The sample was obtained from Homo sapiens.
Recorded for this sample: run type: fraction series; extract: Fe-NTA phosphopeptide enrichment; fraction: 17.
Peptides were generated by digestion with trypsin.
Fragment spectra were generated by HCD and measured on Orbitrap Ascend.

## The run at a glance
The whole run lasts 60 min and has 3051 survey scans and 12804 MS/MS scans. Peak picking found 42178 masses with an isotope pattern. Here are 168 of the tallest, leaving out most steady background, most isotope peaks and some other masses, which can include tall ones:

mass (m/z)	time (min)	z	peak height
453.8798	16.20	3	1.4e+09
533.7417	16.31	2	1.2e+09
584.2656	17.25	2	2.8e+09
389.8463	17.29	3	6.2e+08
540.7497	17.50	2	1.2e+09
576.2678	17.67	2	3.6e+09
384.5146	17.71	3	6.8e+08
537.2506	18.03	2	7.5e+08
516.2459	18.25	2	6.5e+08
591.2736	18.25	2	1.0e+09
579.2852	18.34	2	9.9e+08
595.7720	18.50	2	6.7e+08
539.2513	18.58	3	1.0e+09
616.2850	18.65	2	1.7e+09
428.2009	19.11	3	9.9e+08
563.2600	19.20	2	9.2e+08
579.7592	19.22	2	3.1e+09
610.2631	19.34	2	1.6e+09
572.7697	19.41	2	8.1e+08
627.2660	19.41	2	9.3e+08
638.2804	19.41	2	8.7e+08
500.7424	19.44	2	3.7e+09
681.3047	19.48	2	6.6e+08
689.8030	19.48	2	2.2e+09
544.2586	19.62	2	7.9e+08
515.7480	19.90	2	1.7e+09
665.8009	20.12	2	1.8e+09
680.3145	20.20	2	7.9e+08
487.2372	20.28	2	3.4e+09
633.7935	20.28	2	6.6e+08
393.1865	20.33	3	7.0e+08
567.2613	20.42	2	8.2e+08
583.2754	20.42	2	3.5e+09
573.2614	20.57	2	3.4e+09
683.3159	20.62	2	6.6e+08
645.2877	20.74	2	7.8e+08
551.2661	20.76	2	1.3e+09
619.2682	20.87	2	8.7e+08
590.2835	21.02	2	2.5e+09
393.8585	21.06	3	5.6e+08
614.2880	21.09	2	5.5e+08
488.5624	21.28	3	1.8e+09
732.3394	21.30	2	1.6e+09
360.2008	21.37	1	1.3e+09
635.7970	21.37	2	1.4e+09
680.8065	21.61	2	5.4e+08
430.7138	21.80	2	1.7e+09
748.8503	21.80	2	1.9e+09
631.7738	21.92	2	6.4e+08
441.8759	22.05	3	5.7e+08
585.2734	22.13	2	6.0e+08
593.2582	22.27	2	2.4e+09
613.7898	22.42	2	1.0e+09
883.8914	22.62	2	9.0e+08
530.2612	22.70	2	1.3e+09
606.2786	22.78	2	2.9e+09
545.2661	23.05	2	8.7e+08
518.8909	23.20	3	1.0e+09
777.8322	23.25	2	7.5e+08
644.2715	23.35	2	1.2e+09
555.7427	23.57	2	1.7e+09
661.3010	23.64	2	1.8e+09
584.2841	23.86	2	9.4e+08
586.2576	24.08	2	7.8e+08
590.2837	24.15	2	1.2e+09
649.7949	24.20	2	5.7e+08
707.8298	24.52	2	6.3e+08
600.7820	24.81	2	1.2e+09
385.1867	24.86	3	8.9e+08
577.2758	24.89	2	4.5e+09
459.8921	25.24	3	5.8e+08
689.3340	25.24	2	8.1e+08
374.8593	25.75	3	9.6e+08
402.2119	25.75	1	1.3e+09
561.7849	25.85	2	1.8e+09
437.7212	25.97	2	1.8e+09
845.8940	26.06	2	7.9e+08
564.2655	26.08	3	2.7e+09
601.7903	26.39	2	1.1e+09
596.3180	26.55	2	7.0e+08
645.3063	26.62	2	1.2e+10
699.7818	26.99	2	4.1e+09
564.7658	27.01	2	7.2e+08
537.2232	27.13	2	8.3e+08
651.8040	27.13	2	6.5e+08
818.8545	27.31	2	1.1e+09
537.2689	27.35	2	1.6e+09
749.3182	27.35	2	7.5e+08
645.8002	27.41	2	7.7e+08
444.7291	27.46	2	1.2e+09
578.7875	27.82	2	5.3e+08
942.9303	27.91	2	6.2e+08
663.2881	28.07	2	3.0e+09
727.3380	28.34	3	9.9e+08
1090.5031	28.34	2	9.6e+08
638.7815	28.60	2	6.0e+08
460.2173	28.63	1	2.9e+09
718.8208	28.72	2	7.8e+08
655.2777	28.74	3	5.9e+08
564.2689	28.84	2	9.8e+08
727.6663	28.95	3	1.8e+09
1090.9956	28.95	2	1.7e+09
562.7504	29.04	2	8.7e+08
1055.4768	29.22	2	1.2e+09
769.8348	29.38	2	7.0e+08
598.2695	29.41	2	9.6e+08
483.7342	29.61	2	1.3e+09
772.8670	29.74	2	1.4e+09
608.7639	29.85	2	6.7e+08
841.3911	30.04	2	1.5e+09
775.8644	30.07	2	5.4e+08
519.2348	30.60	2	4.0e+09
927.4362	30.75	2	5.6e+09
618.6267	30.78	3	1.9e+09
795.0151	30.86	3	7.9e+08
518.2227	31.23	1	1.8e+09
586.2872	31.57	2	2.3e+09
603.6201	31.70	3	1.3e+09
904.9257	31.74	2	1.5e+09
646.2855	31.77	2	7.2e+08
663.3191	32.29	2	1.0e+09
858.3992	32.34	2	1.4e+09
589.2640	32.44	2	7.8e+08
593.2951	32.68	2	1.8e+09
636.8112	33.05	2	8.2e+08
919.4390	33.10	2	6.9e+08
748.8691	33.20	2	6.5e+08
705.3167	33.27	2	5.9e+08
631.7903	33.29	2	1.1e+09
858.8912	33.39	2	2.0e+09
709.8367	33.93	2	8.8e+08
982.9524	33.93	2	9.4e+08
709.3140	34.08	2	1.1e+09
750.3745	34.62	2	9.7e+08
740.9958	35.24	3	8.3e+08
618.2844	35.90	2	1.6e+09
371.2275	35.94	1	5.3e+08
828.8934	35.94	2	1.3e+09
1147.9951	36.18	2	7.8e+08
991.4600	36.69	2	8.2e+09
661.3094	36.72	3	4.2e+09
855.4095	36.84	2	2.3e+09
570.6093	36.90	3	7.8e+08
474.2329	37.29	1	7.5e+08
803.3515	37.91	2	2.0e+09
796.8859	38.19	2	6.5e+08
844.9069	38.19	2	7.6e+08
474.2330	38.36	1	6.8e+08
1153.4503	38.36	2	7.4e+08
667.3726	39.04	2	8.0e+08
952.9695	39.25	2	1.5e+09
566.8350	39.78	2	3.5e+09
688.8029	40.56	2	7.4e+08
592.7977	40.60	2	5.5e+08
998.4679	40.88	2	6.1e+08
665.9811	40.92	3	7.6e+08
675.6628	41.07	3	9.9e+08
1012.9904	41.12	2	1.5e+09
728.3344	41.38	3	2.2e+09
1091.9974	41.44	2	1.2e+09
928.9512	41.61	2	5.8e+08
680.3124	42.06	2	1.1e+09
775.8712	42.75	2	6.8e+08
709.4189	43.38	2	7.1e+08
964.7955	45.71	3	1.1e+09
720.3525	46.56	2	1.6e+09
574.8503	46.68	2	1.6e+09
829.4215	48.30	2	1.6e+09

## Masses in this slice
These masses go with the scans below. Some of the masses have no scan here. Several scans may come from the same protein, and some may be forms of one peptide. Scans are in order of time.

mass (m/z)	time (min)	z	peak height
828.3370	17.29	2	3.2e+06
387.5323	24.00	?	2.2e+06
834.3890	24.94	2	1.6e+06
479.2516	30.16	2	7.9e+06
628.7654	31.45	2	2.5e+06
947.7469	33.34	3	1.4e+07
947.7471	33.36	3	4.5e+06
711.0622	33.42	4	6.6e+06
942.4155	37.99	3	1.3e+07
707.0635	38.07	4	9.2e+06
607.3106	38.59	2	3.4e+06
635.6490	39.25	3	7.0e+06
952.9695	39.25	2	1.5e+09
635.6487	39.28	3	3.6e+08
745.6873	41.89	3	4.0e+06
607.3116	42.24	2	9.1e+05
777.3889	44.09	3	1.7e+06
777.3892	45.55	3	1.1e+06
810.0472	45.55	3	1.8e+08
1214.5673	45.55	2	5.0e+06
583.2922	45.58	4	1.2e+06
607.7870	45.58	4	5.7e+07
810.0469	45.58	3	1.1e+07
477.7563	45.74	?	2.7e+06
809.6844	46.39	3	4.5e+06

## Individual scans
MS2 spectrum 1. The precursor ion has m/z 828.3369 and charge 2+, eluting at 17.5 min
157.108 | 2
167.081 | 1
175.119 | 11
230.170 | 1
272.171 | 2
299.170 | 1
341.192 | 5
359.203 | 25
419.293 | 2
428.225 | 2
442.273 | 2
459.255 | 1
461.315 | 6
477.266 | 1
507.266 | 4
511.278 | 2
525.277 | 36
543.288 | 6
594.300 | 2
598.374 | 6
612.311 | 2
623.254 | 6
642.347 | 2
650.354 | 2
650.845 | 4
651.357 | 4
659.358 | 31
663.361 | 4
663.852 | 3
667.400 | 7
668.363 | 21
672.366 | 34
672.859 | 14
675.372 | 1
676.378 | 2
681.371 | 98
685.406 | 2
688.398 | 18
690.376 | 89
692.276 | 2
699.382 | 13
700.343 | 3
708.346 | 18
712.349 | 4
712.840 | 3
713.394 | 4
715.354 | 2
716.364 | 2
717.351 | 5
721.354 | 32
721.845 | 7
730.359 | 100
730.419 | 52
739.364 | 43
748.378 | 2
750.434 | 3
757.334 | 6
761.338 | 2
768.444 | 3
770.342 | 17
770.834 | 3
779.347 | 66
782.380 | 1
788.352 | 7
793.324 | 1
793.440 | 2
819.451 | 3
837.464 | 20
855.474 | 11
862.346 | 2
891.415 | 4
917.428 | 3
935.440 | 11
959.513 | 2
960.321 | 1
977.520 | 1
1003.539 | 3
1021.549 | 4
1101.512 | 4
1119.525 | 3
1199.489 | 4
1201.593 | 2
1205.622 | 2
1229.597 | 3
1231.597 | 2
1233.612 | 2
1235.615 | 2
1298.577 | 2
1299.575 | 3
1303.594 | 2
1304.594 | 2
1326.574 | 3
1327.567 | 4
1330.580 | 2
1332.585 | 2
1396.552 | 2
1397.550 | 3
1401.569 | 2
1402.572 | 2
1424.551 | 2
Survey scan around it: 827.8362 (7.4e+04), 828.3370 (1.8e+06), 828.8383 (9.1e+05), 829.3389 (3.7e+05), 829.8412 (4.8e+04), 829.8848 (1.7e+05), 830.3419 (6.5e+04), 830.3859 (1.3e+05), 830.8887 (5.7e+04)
Fragment annotation: -
Best match: unidentified

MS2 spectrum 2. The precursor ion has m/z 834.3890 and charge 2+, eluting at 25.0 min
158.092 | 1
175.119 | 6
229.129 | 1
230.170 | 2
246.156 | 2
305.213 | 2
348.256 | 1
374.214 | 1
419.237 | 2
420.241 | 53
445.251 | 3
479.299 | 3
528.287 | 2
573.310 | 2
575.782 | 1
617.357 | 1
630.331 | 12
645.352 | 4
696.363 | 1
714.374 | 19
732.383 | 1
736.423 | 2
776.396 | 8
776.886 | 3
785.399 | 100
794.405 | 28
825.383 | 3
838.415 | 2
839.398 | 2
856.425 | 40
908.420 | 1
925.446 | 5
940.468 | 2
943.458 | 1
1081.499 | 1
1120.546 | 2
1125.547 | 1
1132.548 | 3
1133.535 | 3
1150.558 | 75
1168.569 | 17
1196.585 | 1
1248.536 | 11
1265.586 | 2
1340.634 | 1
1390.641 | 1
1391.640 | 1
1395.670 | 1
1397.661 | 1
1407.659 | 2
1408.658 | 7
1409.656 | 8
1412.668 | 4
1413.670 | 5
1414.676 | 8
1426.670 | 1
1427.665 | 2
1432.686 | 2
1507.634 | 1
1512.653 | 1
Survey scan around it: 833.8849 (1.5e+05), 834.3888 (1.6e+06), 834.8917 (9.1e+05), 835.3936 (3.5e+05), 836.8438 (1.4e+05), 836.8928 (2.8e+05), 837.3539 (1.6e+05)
Fragment annotation:
- 175.12: y1 +R
- 246.16: y2 +A
- 374.21: y3 +Q
- 445.25: y4 +A
- 573.31: y5 +Q
- 630.33: y6 +G
- 856.43: y8 +PE
- 1248.54: y11 +PQS[Phospho]
- 420.24: b1 +[TMTpro]-D
- 645.35: b3 +PQ
- 158.09: y1-NH3
- 229.13: y2-NH3
- 838.42: y8-H2O
- 839.40: y8-NH3
- 925.45: y9-H3PO4
- 1150.56: y11-H3PO4
- 575.78: y11-H3PO4²⁺
- 714.37: b4-H3PO4
- 940.47: b6-H3PO4
- 1125.55: b8-H3PO4
- 1196.59: b9-H3PO4
- 1395.67: b11-H3PO4
- 617.36: a3
- 785.40: parent-H3PO4²⁺
- 825.38: parent-H2O²⁺
- 305.21: cleaved tag
Best match: [TMTpro]-DPQS[Phospho]PEGQAQAR
Probability correct: 99%
Source protein: Paralemmin-3 (PALM3, A6NDB9)

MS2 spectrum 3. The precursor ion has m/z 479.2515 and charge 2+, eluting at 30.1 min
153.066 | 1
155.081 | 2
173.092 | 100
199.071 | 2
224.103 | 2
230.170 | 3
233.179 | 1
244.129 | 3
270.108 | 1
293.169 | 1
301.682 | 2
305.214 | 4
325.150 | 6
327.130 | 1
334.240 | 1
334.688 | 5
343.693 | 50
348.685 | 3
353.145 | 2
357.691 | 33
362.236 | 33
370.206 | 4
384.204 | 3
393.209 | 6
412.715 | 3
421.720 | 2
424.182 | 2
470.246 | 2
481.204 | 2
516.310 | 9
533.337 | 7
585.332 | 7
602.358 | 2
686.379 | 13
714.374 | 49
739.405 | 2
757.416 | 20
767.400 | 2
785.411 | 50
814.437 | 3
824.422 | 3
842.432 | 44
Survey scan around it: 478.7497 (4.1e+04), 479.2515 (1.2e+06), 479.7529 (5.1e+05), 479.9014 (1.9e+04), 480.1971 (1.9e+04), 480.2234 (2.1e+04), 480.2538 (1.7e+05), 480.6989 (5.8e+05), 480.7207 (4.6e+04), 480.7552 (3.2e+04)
Fragment annotation:
- 173.09: y2 +GP
- 244.13: y3 +A
- 362.24: b1 +[TMTpro]-G
- 516.31: b3 +PG
- 585.33: b4 +S[Dehydrated]
- 714.37: b5 +E
- 785.41: b6 +A
- 842.43: b7 +G
- 155.08: y2-H2O
- 424.18: y5-H2O
- 481.20: y6-H2O
- 767.40: b6-H2O
- 824.42: b7-H2O
- 334.24: a1
- 686.38: a5
- 757.42: a6
- 814.44: a7
- 470.25: parent-H2O²⁺
- 199.07: int(S[Dehydrated]E)
- 224.10: int(PGS[Dehydrated])
- 270.11: int(S[Dehydrated]EA)
- 327.13: int(GS[Dehydrated]EA)
- 353.15: int(PGS[Dehydrated]E)
- 305.21: cleaved tag
Best match: [TMTpro]-GPGS[Dehydrated]EAGP
Probability correct: 90%
Source protein: Catechol O-methyltransferase (COMT, P21964)

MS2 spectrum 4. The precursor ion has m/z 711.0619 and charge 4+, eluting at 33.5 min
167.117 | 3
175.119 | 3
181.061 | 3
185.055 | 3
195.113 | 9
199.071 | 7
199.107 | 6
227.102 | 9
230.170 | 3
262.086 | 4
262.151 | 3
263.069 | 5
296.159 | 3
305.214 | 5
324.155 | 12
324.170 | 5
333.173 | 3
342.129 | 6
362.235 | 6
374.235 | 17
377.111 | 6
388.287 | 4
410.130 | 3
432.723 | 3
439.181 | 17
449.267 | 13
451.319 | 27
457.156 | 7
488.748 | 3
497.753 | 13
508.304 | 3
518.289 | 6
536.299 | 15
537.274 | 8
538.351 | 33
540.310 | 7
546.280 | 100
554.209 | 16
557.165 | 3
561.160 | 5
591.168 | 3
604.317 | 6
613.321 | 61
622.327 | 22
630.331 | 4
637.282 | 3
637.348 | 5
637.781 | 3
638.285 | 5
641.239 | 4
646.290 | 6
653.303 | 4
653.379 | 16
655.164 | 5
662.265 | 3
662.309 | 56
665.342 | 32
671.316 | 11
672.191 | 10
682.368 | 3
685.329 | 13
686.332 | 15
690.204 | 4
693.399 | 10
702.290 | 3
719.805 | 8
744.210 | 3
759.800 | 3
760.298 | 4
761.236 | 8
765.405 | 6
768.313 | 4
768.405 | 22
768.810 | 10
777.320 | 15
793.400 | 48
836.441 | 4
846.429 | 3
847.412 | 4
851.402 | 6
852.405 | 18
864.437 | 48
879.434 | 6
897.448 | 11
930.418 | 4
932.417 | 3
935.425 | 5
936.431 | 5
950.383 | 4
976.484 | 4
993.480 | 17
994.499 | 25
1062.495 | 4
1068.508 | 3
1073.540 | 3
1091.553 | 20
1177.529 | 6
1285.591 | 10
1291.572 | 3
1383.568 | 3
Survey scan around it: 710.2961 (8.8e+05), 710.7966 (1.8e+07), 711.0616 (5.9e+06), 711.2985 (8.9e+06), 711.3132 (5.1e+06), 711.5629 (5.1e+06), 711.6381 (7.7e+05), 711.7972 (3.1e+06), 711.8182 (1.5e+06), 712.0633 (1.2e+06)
Fragment annotation:
- 451.32: y1 +K[TMTpro]
- 538.35: y2 +S
- 653.38: y3 +D
- 768.41: y4 +D
- 897.45: y5 +E
- 994.50: y6 +P
- 497.75: y6²⁺
- 1091.55: y7 +P
- 546.28: y7²⁺
- 362.24: b1 +[TMTpro]-G
- 449.27: b2 +S
- 536.30: b3 +S
- 665.34: b4 +E
- 793.40: b5 +Q
- 864.44: b6 +A
- 993.48: b7 +E
- 879.43: y5-H2O
- 976.48: y6-H2O
- 488.75: y6-H2O²⁺
- 1073.54: y7-H2O
- 537.27: y7-H2O²⁺
- 518.29: b3-H2O
- 846.43: b6-H2O
- 847.41: b6-NH3
- 1062.50: b8-H3PO4
- 1177.53: b9-H3PO4
- 1291.57: b10-H3PO4
- 508.30: a3
- 637.35: a4
- 765.41: a5
- 836.44: a6
- 167.12: int(PP-CO)
- 195.11: int(PP)
- 199.11: int(PE-CO)
- 227.10: int(PE)
- 262.09: int(NM[Oxidation])
- 263.07: int(M[Oxidation]D)
- 324.16: int(PPE)
- 342.13: int(PED)
- 377.11: int(DNM[Oxidation])
- 439.18: int(PPED)
- 457.16: int(PEDD)
- 554.21: int(PPEDD)
- 641.24: int(PPEDDS)
- 305.21: cleaved tag
Best match: [TMTpro]-GSSEQAES[Phospho]DNM[Oxidation]DVPPEDDSK[TMTpro]
Probability correct: 99%
Source protein: Interleukin enhancer-binding factor 3 (ILF3, Q12906)

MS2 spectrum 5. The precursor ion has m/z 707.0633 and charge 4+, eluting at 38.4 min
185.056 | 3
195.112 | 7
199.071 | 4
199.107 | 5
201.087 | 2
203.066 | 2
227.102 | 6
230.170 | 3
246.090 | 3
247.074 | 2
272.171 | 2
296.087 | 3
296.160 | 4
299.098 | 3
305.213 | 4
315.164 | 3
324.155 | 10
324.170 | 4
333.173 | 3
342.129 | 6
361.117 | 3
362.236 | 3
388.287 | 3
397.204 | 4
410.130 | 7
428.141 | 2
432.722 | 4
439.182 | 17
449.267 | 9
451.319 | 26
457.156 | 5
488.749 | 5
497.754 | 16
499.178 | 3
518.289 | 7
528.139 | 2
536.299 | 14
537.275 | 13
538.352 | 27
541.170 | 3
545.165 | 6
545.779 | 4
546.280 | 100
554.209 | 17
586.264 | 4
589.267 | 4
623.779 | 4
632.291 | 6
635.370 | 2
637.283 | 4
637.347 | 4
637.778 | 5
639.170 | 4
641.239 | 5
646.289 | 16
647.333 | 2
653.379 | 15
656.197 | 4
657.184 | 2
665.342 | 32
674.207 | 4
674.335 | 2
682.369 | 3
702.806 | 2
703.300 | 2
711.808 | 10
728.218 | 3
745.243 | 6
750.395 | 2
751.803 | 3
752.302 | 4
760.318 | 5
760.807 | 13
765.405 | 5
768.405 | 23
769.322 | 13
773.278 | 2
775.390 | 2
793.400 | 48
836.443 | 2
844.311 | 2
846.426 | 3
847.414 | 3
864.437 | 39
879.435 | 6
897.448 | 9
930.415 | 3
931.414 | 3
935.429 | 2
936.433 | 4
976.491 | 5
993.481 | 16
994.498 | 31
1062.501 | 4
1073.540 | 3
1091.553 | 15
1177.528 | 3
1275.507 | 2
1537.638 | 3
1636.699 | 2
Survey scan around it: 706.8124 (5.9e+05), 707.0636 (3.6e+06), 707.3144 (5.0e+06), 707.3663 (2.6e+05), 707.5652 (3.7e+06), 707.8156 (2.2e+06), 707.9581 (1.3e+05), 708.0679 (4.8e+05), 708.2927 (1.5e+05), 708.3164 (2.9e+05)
Compared with scan 4, the neutral mass is about 15.99 Da lighter. Recurring here: that scan's y2, y3, y4, y5, y6, y6²⁺, y7 and y7²⁺.
Fragment annotation:
- 451.32: y1 +K[TMTpro]
- 538.35: y2 +S
- 653.38: y3 +D
- 768.41: y4 +D
- 897.45: y5 +E
- 994.50: y6 +P
- 497.75: y6²⁺
- 1091.55: y7 +P
- 546.28: y7²⁺
- 362.24: b1 +[TMTpro]-G
- 449.27: b2 +S
- 536.30: b3 +S
- 665.34: b4 +E
- 793.40: b5 +Q
- 864.44: b6 +A
- 993.48: b7 +E
- 1275.51: b9 +S[Phospho]D
- 635.37: y3-H2O
- 750.40: y4-H2O
- 879.44: y5-H2O
- 976.49: y6-H2O
- 488.75: y6-H2O²⁺
- 1073.54: y7-H2O
- 537.28: y7-H2O²⁺
- 518.29: b3-H2O
- 647.33: b4-H2O
- 775.39: b5-H2O
- 846.43: b6-H2O
- 847.41: b6-NH3
- 1062.50: b8-H3PO4
- 1177.53: b9-H3PO4
- 1537.64: b12-H3PO4
- 1636.70: b13-H3PO4
- 637.35: a4
- 765.41: a5
- 836.44: a6
- 702.81: parent-NH3⁴⁺
- 185.06: int(DS-H2O)
- 195.11: int(PP)
- 199.11: int(PE-CO)
- 201.09: int(AE)
- 203.07: int(DS)
- 227.10: int(PE)
- 246.09: int(NM)
- 247.07: int(MD)
- 324.16: int(PPE)
- 342.13: int(PED)
- 361.12: int(DNM)
- 439.18: int(PPED)
- 457.16: int(PEDD)
- 554.21: int(PPEDD)
- 641.24: int(PPEDDS)
- 305.21: cleaved tag
Best match: [TMTpro]-GSSEQAES[Phospho]DNMDVPPEDDSK[TMTpro]
Probability correct: 99%
Source protein: Interleukin enhancer-binding factor 3 (ILF3, Q12906)

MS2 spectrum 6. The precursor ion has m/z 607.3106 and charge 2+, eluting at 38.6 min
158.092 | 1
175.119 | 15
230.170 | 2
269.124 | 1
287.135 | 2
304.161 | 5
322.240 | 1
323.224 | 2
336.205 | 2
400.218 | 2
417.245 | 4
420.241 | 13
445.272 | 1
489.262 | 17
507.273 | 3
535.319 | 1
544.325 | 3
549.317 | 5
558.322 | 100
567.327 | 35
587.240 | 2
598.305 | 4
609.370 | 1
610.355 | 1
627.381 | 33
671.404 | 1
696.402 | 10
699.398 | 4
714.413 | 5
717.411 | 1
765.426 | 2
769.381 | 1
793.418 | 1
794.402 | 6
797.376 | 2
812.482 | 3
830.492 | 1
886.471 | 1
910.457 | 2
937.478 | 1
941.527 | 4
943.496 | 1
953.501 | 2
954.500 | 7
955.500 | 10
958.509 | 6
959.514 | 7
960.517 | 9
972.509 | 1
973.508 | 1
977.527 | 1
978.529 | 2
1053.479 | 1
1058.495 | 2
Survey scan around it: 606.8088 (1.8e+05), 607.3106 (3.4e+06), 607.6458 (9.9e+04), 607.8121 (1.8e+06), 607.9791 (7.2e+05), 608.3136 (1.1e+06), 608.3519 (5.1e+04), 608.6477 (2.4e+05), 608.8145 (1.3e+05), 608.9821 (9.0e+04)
Fragment annotation:
- 175.12: y1 +R
- 304.16: y2 +E
- 417.25: y3 +L
- 627.38: y5 +IP
- 420.24: b1 +[TMTpro]-D
- 587.24: b2 +S[Phospho]
- 797.38: b4 +IP
- 910.46: b5 +L
- 158.09: y1-NH3
- 287.14: y2-NH3
- 400.22: y3-NH3
- 609.37: y5-H2O
- 610.36: y5-NH3
- 696.40: y6-H3PO4
- 489.26: b2-H3PO4
- 699.40: b4-H3PO4
- 812.48: b5-H3PO4
- 941.53: b6-H3PO4
- 769.38: a4
- 558.32: parent-H3PO4²⁺
- 598.31: parent-H2O²⁺
Best match: [TMTpro]-DS[Phospho]IPLER
Probability correct: 75%

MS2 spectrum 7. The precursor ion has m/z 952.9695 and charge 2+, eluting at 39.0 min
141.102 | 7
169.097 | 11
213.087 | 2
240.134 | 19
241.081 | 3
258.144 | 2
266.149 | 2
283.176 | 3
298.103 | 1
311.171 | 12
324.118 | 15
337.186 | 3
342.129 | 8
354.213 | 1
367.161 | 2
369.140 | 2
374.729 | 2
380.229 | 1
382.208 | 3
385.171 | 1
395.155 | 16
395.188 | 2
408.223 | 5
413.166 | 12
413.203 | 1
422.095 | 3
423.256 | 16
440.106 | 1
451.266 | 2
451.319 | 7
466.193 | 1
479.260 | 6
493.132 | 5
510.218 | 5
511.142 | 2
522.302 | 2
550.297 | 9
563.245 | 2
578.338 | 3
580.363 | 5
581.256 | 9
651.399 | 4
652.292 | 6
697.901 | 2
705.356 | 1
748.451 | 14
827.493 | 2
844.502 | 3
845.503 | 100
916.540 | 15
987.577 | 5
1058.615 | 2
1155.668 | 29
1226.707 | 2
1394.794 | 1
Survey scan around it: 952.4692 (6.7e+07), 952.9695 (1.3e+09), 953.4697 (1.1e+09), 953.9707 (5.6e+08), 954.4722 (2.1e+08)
Fragment annotation:
- 451.32: y1 +K[TMTpro]
- 580.36: y2 +E
- 651.40: y3 +A
- 748.45: y4 +P
- 845.50: y5 +P
- 916.54: y6 +A
- 987.58: y7 +A
- 1058.62: y8 +A
- 1155.67: y9 +P
- 578.34: y9²⁺
- 1226.71: y10 +A
- 1394.79: y12 +PA
- 697.90: y12²⁺
- 440.11: b3 +[Acetyl]-S[Phospho]ET
- 511.14: b4 +A
- 827.49: y5-H2O
- 241.08: b2-H3PO4
- 342.13: b3-H3PO4
- 422.10: b3-H2O
- 413.17: b4-H3PO4
- 493.13: b4-H2O
- 510.22: b5-H3PO4
- 581.26: b6-H3PO4
- 652.29: b7-H3PO4
- 141.10: int(AP-CO)
- 169.10: int(AP)
- 240.13: int(APA)
- 266.15: int(APP)
- 311.17: int(APAA)
- 337.19: int(PAAP)
- 408.22: int(PAAPA)
- 479.26: int(PAAPAA)
Best match: [Acetyl]-S[Phospho]ETAPAAPAAAPPAEK[TMTpro]
Probability correct: 85%
Other possibilities: [Acetyl]-SET[Phospho]APAAPAAAPPAEK[TMTpro] - 10%
Source protein: Histone H1.2 (H1-2, P16403)

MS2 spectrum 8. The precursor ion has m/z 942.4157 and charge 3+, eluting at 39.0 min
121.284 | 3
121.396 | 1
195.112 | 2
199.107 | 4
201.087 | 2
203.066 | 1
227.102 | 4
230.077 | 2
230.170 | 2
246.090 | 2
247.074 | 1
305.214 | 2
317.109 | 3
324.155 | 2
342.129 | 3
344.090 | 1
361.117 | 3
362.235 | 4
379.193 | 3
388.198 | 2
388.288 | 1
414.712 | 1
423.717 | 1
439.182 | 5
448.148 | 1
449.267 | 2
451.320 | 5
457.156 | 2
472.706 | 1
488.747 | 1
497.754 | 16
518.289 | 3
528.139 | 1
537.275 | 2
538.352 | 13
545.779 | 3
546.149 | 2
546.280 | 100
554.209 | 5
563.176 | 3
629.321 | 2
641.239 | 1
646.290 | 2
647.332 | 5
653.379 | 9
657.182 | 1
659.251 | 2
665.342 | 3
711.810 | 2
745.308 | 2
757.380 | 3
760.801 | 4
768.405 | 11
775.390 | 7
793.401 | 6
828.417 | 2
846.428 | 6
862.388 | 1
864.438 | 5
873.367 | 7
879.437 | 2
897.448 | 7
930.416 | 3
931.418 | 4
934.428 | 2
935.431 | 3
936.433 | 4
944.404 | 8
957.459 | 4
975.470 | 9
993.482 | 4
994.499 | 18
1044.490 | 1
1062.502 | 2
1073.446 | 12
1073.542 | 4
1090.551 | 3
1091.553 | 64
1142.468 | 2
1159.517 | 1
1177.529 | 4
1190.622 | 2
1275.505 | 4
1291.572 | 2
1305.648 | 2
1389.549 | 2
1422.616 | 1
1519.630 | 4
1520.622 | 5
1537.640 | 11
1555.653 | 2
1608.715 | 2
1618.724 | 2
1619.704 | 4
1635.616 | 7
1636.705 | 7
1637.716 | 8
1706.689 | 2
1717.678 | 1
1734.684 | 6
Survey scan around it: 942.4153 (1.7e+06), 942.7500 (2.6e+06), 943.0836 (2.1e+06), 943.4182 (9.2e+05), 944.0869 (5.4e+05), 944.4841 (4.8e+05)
The same neutral mass as scan 5, in a different charge state. A modification may sit on another residue here, which would move the fragments between the two sites. The peaks in common include that scan's y2, y3, y4, y5, y6, y6²⁺, y7 and y7²⁺.
Fragment annotation:
- 451.32: y1 +K[TMTpro]
- 538.35: y2 +S
- 653.38: y3 +D
- 768.41: y4 +D
- 897.45: y5 +E
- 994.50: y6 +P
- 497.75: y6²⁺
- 1091.55: y7 +P
- 546.28: y7²⁺
- 1190.62: y8 +V
- 1305.65: y9 +D
- 362.24: b1 +[TMTpro]-G
- 449.27: b2 +S
- 745.31: b4 +S[Phospho]E
- 873.37: b5 +Q
- 944.40: b6 +A
- 1073.45: b7 +E
- 1275.51: b9 +SD
- 1389.55: b10 +N
- 1635.62: b12 +MD
- 1734.68: b13 +V
- 879.44: y5-H2O
- 488.75: y6-H2O²⁺
- 1073.54: y7-H2O
- 537.28: y7-H2O²⁺
- 518.29: b3-H3PO4
- 647.33: b4-H3PO4
- 775.39: b5-H3PO4
- 846.43: b6-H3PO4
- 975.47: b7-H3PO4
- 1062.50: b8-H3PO4
- 1142.47: b8-H2O
- 1177.53: b9-H3PO4
- 1291.57: b10-H3PO4
- 1422.62: b11-H3PO4
- 1537.64: b12-H3PO4
- 1636.71: b13-H3PO4
- 1706.69: a13
- 195.11: int(PP)
- 199.11: int(PE-CO)
- 201.09: int(AE)
- 203.07: int(SD)
- 227.10: int(PE)
- 230.08: int(DN)
- 246.09: int(NM)
- 247.07: int(MD)
- 317.11: int(SDN)
- 324.16: int(PPE)
- 342.13: int(PED)
- 361.12: int(DNM)
- 439.18: int(PPED)
- 448.15: int(SDNM)
- 457.16: int(PEDD)
- 554.21: int(PPEDD)
- 641.24: int(PPEDDS)
- 305.21: cleaved tag
- 1637.72: b13-H3PO4 isotope
Best match: [TMTpro]-GSS[Phospho]EQAESDNMDVPPEDDSK[TMTpro]
Probability correct: 95%
Source protein: Interleukin enhancer-binding factor 3 (ILF3, Q12906)

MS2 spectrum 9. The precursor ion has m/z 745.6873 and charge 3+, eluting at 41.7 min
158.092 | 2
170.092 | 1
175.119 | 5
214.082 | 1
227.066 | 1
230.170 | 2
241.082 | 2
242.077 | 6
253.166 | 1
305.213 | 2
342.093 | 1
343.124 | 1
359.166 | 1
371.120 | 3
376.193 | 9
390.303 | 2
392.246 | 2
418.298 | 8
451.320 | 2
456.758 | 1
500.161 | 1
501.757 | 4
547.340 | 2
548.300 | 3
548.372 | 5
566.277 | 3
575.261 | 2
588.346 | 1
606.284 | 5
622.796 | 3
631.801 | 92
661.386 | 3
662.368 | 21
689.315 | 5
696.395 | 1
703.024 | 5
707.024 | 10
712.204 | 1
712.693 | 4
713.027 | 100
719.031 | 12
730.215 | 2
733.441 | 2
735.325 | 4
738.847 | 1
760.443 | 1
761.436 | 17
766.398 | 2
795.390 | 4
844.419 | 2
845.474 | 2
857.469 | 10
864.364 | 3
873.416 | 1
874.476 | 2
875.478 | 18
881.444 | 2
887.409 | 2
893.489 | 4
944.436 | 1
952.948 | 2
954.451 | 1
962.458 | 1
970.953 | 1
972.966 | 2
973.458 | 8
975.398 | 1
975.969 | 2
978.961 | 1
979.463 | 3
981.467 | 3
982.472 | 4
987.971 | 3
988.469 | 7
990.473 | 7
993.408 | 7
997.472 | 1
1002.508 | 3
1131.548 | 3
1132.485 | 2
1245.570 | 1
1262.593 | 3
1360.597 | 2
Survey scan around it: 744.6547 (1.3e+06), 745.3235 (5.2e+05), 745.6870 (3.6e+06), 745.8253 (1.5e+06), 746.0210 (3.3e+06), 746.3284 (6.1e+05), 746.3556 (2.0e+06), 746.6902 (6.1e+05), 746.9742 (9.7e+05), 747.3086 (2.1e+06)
Fragment annotation:
- 175.12: y1 +R
- 376.19: y4 +GGS
- 606.28: y6 +TE
- 735.33: y7 +E
- 864.36: y8 +E
- 993.41: y9 +E
- 575.26: y10²⁺ +R
- 1262.59: y11 +I
- 631.80: y11²⁺
- 689.32: y12²⁺ +D
- 738.85: y13²⁺ +V
- 795.39: y14²⁺ +L
- 392.25: b1 +[TMTpro]-S
- 973.46: b6
- 158.09: y1-NH3
- 359.17: y4-NH3
- 975.40: y9-H2O
- 1132.49: y10-NH3
- 1245.57: y11-NH3
- 622.80: y11-H2O²⁺
- 1360.60: y12-NH3
- 873.42: y16-H3PO4²⁺
- 548.30: b3-H3PO4
- 661.39: b4-H3PO4
- 760.44: b5-H3PO4
- 875.48: b6-H3PO4
- 766.40: b11-H3PO4²⁺
- 881.44: b13-H3PO4²⁺
- 713.03: parent-H3PO4³⁺
- 305.21: cleaved tag
Best match: [TMTpro]-SSS[Phospho]LVDIREEETEGGSR
Probability correct: 55%
Other possibilities: [TMTpro]-SS[Phospho]SLVDIREEETEGGSR - 45%
Source protein: Alsin (ALS2, Q96Q42)

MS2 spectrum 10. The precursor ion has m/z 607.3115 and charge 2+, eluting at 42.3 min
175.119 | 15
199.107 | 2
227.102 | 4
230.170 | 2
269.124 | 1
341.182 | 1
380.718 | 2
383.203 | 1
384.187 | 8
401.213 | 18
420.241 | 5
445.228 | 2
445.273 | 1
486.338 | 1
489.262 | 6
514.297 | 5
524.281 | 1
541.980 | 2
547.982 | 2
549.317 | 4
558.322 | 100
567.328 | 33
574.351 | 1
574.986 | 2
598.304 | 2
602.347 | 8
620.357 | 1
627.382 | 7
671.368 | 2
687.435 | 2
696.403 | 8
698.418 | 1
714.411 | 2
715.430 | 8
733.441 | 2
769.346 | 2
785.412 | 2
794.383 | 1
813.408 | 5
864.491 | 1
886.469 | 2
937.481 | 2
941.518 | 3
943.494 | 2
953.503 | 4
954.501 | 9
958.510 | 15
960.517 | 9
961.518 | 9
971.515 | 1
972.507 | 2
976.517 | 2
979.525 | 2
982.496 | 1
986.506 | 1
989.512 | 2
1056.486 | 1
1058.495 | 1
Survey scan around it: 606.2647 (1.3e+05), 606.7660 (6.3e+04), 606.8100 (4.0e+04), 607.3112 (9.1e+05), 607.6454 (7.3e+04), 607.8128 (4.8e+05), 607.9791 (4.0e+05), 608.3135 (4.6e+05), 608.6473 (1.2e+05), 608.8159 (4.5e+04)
Fragment annotation:
- 175.12: y1 +R
- 401.21: y3 +PE
- 514.30: y4 +L
- 627.38: y5 +I
- 794.38: y6 +S[Phospho]
- 420.24: b1 +[TMTpro]-D
- 813.41: b4 +S[Phospho]IL
- 383.20: y3-H2O
- 384.19: y3-NH3
- 696.40: y6-H3PO4
- 489.26: b2-H3PO4
- 602.35: b3-H3PO4
- 715.43: b4-H3PO4
- 941.52: b6-H3PO4
- 785.41: a4
- 558.32: parent-H3PO4²⁺
- 598.30: parent-H2O²⁺
- 199.11: int(PE-CO)
- 227.10: int(PE)
Best match: [TMTpro]-DS[Phospho]ILPER
Probability correct: 99%
Source protein: CBP80/20-dependent translation initiation factor (CTIF, O43310)

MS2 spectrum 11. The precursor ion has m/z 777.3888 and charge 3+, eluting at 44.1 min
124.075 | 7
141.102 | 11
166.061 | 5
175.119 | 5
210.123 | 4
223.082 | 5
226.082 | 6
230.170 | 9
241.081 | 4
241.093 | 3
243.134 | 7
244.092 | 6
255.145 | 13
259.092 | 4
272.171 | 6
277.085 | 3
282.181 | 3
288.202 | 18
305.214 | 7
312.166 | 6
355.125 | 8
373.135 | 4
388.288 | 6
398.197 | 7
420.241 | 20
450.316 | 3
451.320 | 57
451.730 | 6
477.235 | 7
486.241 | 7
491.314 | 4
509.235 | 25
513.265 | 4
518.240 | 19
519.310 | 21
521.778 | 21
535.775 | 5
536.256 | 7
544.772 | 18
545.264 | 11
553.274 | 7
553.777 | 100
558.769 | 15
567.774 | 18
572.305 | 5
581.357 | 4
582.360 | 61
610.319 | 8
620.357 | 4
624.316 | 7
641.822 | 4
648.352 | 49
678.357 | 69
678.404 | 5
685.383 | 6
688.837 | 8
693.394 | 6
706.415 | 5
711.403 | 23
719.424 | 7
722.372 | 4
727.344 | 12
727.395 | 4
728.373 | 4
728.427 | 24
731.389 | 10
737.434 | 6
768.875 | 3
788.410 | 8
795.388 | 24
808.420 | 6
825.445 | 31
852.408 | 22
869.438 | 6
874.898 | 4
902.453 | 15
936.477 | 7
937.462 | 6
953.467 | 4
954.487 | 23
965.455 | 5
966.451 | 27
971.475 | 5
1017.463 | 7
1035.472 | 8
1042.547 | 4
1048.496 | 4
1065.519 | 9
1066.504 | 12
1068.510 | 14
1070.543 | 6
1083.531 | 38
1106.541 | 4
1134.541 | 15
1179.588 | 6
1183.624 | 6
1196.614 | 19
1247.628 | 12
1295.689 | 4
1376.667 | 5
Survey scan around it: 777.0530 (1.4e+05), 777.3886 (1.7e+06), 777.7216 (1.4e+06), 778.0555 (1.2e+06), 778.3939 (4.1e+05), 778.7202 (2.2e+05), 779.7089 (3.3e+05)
Fragment annotation:
- 451.32: y1 +K[TMTpro]
- 582.36: y2 +M
- 711.40: y3 +E
- 825.45: y4 +N
- 954.49: y5 +E
- 1083.53: y6 +E
- 1196.61: y7 +I
- 1295.69: y8 +V
- 420.24: b1 +[TMTpro]-D
- 519.31: b2 +V
- 648.35: b3 +E
- 795.39: b4 +M[Oxidation]
- 852.41: b5 +G
- 966.45: b6 +N
- 1035.47: b7 +S[Dehydrated]
- 1134.54: b8 +V
- 1247.63: b9 +I
- 1376.67: b10 +E
- 693.39: y3-H2O
- 808.42: y4-NH3
- 936.48: y5-H2O
- 937.46: y5-NH3
- 1065.52: y6-H2O
- 1066.50: y6-NH3
- 1179.59: y7-NH3
- 731.39: b4-CH4SO
- 788.41: b5-CH4SO
- 902.45: b6-CH4SO
- 971.48: b7-CH4SO
- 1017.46: b7-H2O
- 1070.54: b8-CH4SO
- 1183.62: b9-CH4SO
- 491.31: a2
- 620.36: a3
- 1106.54: a8
- 223.08: int(GNS[Dehydrated]-H2O)
- 226.08: int(EN-H2O)
- 241.08: int(EE-H2O)
- 241.09: int(GNS[Dehydrated])
- 243.13: int(IE)
- 244.09: int(EN)
- 259.09: int(EE)
- 277.09: int(EM[Oxidation])
- 282.18: int(S[Dehydrated]VI)
- 355.13: int(EEN-H2O)
- 373.14: int(EEN)
- 305.21: cleaved tag
Best match: [TMTpro]-DVEM[Oxidation]GNS[Dehydrated]VIEENEMK[TMTpro]
Probability correct: 90%
Source protein: Excitatory amino acid transporter 1 (SLC1A3, P43003)

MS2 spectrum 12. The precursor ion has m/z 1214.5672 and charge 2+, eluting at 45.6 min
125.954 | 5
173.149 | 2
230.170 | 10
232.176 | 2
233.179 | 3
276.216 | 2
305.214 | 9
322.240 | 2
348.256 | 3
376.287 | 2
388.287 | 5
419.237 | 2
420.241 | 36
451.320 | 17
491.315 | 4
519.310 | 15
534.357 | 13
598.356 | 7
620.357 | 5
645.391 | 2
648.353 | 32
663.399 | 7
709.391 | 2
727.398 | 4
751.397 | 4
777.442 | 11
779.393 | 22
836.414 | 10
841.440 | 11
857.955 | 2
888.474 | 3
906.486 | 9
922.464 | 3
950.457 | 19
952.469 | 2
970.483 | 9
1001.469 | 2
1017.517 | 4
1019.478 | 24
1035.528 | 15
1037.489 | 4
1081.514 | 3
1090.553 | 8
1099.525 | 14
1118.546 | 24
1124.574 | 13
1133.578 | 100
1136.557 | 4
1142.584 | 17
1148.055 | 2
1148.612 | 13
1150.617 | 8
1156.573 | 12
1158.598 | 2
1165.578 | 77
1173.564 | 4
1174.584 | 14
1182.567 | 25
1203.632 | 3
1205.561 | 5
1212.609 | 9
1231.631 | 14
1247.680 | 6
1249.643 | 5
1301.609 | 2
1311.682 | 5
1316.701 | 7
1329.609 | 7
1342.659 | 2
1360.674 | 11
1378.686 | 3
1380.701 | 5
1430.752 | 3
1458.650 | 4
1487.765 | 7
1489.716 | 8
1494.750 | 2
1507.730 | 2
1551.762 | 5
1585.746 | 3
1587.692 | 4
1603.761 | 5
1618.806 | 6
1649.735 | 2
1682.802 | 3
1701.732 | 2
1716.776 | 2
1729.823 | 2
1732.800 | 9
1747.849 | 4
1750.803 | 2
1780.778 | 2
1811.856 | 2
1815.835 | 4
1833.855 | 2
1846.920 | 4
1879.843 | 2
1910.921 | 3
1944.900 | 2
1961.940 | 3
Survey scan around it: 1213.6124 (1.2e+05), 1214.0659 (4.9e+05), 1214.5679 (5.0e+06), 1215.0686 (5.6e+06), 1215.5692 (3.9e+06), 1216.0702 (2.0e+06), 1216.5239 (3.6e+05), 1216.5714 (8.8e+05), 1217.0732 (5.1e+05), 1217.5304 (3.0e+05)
Against scan 11, the neutral mass is about 97.98 Da heavier. Recurring here: scan 11's b1, b2, b3 and y1.
Fragment annotation:
- 451.32: y1 +K[TMTpro]
- 598.36: y2 +M[Oxidation]
- 727.40: y3 +E
- 841.44: y4 +N
- 970.48: y5 +E
- 1099.53: y6 +E
- 1212.61: y7 +I
- 1311.68: y8 +V
- 1649.74: y11 +GNS[Phospho]
- 1780.78: y12 +M
- 420.24: b1 +[TMTpro]-D
- 519.31: b2 +V
- 648.35: b3 +E
- 779.39: b4 +M
- 836.41: b5 +G
- 950.46: b6 +N
- 1329.61: b9 +S[Phospho]VI
- 1458.65: b10 +E
- 1587.69: b11 +E
- 1701.73: b12 +N
- 534.36: y2-CH4SO
- 663.40: y3-CH4SO
- 709.39: y3-H2O
- 777.44: y4-CH4SO
- 906.49: y5-CH4SO
- 952.47: y5-H2O
- 1035.53: y6-CH4SO
- 1081.51: y6-H2O
- 1148.61: y7-CH4SO
- 1247.68: y8-CH4SO
- 1380.70: y9-H3PO4
- 1494.75: y10-H3PO4
- 1551.76: y11-H3PO4
- 1585.75: y11-CH4SO
- 1682.80: y12-H3PO4
- 1716.78: y12-CH4SO
- 1811.86: y13-H3PO4
- 1910.92: y14-H3PO4
- 1944.90: y14-CH4SO
- 1019.48: b7-H3PO4
- 1118.55: b8-H3PO4
- 1231.63: b9-H3PO4
- 1360.67: b10-H3PO4
- 1489.72: b11-H3PO4
- 1603.76: b12-H3PO4
- 1732.80: b13-H3PO4
- 1879.84: b14-H3PO4
- 491.32: a2
- 620.36: a3
- 751.40: a4
- 922.46: a6
- 1301.61: a9
- 1165.58: parent-H3PO4²⁺
- 1182.57: parent-CH4SO²⁺
- 1205.56: parent-H2O²⁺
- 305.21: cleaved tag
Best match: [TMTpro]-DVEMGNS[Phospho]VIEENEM[Oxidation]K[TMTpro]
Probability correct: 99%
Source protein: Excitatory amino acid transporter 1 (SLC1A3, P43003)

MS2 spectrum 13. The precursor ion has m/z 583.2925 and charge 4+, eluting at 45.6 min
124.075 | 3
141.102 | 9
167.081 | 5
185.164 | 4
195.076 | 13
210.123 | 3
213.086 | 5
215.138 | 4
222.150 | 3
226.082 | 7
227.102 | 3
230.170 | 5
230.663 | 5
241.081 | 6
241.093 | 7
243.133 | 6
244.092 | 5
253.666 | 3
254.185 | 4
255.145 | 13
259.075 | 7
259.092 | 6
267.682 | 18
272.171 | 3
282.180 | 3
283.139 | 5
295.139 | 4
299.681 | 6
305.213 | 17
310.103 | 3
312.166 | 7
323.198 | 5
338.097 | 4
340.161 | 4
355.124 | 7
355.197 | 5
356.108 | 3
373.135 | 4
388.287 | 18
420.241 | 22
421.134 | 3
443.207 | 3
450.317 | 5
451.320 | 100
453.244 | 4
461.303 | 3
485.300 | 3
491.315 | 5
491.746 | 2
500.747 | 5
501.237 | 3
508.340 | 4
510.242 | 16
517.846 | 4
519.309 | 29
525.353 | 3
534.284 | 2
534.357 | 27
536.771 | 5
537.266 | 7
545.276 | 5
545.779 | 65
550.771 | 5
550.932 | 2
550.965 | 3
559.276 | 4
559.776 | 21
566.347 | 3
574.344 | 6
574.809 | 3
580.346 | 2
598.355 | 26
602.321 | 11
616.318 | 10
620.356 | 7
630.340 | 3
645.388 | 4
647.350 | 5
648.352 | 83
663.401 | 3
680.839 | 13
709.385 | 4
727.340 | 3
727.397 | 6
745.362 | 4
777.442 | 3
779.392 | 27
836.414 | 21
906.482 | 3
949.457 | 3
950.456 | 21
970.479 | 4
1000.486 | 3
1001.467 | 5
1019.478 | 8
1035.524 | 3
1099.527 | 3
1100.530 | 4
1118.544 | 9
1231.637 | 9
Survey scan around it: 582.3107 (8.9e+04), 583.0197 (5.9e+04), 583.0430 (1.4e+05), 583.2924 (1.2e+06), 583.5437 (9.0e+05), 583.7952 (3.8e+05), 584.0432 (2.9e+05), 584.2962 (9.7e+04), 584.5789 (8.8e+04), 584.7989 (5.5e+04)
Same neutral mass as scan 11, at another charge. A modification may sit on another residue here, which would move the fragments between the two sites. The peaks in common include scan 11's b1, b2, b3 and y1.
Fragment annotation:
- 451.32: y1 +K[TMTpro]
- 598.36: y2 +M[Oxidation]
- 299.68: y2²⁺
- 727.40: y3 +E
- 970.48: y5 +EN
- 1099.53: y6 +E
- 420.24: b1 +[TMTpro]-D
- 519.31: b2 +V
- 648.35: b3 +E
- 779.39: b4 +M
- 836.41: b5 +G
- 950.46: b6 +N
- 1019.48: b7 +S[Dehydrated]
- 1118.54: b8 +V
- 1231.64: b9 +I
- 534.36: y2-CH4SO
- 580.35: y2-H2O
- 267.68: y2-CH4SO²⁺
- 663.40: y3-CH4SO
- 709.39: y3-H2O
- 355.20: y3-H2O²⁺
- 777.44: y4-CH4SO
- 906.48: y5-CH4SO
- 1035.52: y6-CH4SO
- 630.34: b3-H2O
- 1001.47: b7-H2O
- 1100.53: b8-H2O
- 491.32: a2
- 620.36: a3
- 215.14: int(IE-CO)
- 226.08: int(EN-H2O)
- 241.08: int(EE-H2O)
- 241.09: int(GNS[Dehydrated])
- 243.13: int(IE)
- 244.09: int(EN)
- 259.09: int(EE)
- 282.18: int(S[Dehydrated]VI)
- 283.14: int(NS[Dehydrated]V)
- 340.16: int(GNS[Dehydrated]V)
- 355.12: int(EEN-H2O)
- 373.14: int(EEN)
- 305.21: cleaved tag
Best match: [TMTpro]-DVEMGNS[Dehydrated]VIEENEM[Oxidation]K[TMTpro]
Probability correct: 90%
Source protein: Excitatory amino acid transporter 1 (SLC1A3, P43003)

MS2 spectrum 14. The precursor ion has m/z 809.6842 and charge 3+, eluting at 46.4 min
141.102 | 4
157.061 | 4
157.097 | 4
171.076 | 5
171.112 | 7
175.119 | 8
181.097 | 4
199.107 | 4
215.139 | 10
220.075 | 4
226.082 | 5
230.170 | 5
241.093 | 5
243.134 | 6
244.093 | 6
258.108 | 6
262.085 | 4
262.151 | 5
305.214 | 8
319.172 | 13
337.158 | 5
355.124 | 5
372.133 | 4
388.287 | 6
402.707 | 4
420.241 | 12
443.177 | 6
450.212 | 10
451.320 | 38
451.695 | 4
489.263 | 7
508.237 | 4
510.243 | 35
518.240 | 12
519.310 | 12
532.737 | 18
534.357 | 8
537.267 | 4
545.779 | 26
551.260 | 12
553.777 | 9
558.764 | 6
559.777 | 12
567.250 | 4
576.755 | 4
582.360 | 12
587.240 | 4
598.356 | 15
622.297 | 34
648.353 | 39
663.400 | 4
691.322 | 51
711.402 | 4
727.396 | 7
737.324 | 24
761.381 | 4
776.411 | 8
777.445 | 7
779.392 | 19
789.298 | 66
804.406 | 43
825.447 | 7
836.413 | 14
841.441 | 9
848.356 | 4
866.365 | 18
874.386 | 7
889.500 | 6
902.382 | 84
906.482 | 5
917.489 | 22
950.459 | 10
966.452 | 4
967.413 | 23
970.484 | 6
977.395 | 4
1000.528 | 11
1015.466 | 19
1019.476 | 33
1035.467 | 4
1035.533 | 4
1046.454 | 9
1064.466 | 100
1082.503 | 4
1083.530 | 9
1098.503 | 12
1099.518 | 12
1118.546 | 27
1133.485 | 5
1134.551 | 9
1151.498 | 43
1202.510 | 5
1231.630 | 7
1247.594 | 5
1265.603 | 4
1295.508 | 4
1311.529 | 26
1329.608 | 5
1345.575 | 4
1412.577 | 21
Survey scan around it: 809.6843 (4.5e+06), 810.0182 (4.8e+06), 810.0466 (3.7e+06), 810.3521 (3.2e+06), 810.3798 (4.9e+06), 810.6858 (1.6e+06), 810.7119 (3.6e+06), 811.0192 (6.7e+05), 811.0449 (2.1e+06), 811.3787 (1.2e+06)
Fragment annotation:
- 175.12: y1 +R
- 262.15: y2 +S
- 319.17: y3 +G
- 450.21: y4 +M
- 551.26: y5 +T
- 622.30: y6 +A
- 737.32: y7 +D
- 866.37: y8 +E
- 967.41: y9 +T
- 1064.47: y10 +P
- 532.74: y10²⁺
- 1151.50: y11 +S
- 1311.53: y12 +C[Carbamidomethyl]
- 1412.58: y13 +T
- 587.24: b2 +[TMTpro]-S[Phospho]D
- 789.30: b4 +SD
- 902.38: b5 +L
- 1015.47: b6 +L
- 848.36: y8-H2O
- 1046.45: y10-H2O
- 1133.49: y11-H2O
- 567.25: y11-H2O²⁺
- 489.26: b2-H3PO4
- 691.32: b4-H3PO4
- 804.41: b5-H3PO4
- 917.49: b6-H3PO4
- 1098.50: b7-H2O
- 1265.60: b9-H3PO4
- 1345.58: b9-H2O
- 874.39: a5
- 171.11: int(PT-CO)
- 181.10: int(PT-H2O)
- 199.11: int(PT)
- 215.14: int(LT)
- 262.09: int(TC[Carbamidomethyl])
- 443.18: int(PTED)
- 305.21: cleaved tag
Best match: [TMTpro]-S[Phospho]DSDLLTC[Carbamidomethyl]SPTEDATMGSR
Probability correct: 65%
Other possibilities: [TMTpro]-SDS[Phospho]DLLTC[Carbamidomethyl]SPTEDATMGSR - 30%
Source protein: Ankyrin repeat and SAM domain-containing protein 1A (ANKS1A, Q92625)

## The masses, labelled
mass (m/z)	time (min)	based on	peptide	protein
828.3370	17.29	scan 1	unknown	-
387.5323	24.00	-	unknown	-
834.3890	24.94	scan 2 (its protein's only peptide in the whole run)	[TMTpro]-DPQS[Phospho]PEGQAQAR	PALM3 (rests on one peptide)
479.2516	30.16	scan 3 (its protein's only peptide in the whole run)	[TMTpro]-GPGS[Dehydrated]EAGP	COMT (rests on one peptide)
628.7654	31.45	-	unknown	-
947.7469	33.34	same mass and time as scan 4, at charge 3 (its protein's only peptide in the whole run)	[TMTpro]-GSSEQAES[Phospho]DNM[Oxidation]DVPPEDDSK[TMTpro]	ILF3 (rests on one peptide)
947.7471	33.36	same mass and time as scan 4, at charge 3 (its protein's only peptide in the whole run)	[TMTpro]-GSSEQAES[Phospho]DNM[Oxidation]DVPPEDDSK[TMTpro]	ILF3 (rests on one peptide)
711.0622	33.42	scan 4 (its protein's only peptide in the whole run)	[TMTpro]-GSSEQAES[Phospho]DNM[Oxidation]DVPPEDDSK[TMTpro]	ILF3 (rests on one peptide)
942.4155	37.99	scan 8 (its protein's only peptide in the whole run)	[TMTpro]-GSS[Phospho]EQAESDNMDVPPEDDSK[TMTpro]	ILF3 (rests on one peptide)
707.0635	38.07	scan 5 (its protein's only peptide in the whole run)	[TMTpro]-GSSEQAES[Phospho]DNMDVPPEDDSK[TMTpro]	ILF3 (rests on one peptide)
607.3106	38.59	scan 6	[TMTpro]-DS[Phospho]IPLER (uncertain)	-
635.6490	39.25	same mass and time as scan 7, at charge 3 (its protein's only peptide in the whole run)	[Acetyl]-S[Phospho]ETAPAAPAAAPPAEK[TMTpro] (site uncertain)	H1-2 (rests on one peptide)
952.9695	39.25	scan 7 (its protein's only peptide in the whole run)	[Acetyl]-S[Phospho]ETAPAAPAAAPPAEK[TMTpro] (site uncertain)	H1-2 (rests on one peptide)
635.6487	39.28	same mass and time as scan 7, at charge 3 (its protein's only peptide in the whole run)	[Acetyl]-S[Phospho]ETAPAAPAAAPPAEK[TMTpro] (site uncertain)	H1-2 (rests on one peptide)
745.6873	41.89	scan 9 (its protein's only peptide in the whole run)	[TMTpro]-SSS[Phospho]LVDIREEETEGGSR (site uncertain)	ALS2 (rests on one peptide)
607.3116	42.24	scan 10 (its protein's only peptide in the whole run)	[TMTpro]-DS[Phospho]ILPER	CTIF (rests on one peptide)
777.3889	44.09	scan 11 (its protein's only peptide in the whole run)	[TMTpro]-DVEM[Oxidation]GNS[Dehydrated]VIEENEMK[TMTpro]	SLC1A3 (rests on one peptide)
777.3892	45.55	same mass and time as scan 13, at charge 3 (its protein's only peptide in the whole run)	[TMTpro]-DVEMGNS[Dehydrated]VIEENEM[Oxidation]K[TMTpro]	SLC1A3 (rests on one peptide)
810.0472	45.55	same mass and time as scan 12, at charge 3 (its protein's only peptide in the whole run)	[TMTpro]-DVEMGNS[Phospho]VIEENEM[Oxidation]K[TMTpro]	SLC1A3 (rests on one peptide)
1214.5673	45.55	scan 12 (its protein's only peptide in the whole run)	[TMTpro]-DVEMGNS[Phospho]VIEENEM[Oxidation]K[TMTpro]	SLC1A3 (rests on one peptide)
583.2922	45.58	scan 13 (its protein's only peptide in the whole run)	[TMTpro]-DVEMGNS[Dehydrated]VIEENEM[Oxidation]K[TMTpro]	SLC1A3 (rests on one peptide)
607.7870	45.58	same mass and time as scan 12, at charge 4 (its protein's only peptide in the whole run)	[TMTpro]-DVEMGNS[Phospho]VIEENEM[Oxidation]K[TMTpro]	SLC1A3 (rests on one peptide)
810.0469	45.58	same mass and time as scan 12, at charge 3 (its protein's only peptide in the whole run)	[TMTpro]-DVEMGNS[Phospho]VIEENEM[Oxidation]K[TMTpro]	SLC1A3 (rests on one peptide)
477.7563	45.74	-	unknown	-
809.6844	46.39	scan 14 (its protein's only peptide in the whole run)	[TMTpro]-S[Phospho]DSDLLTC[Carbamidomethyl]SPTEDATMGSR (site uncertain)	ANKS1A (rests on one peptide)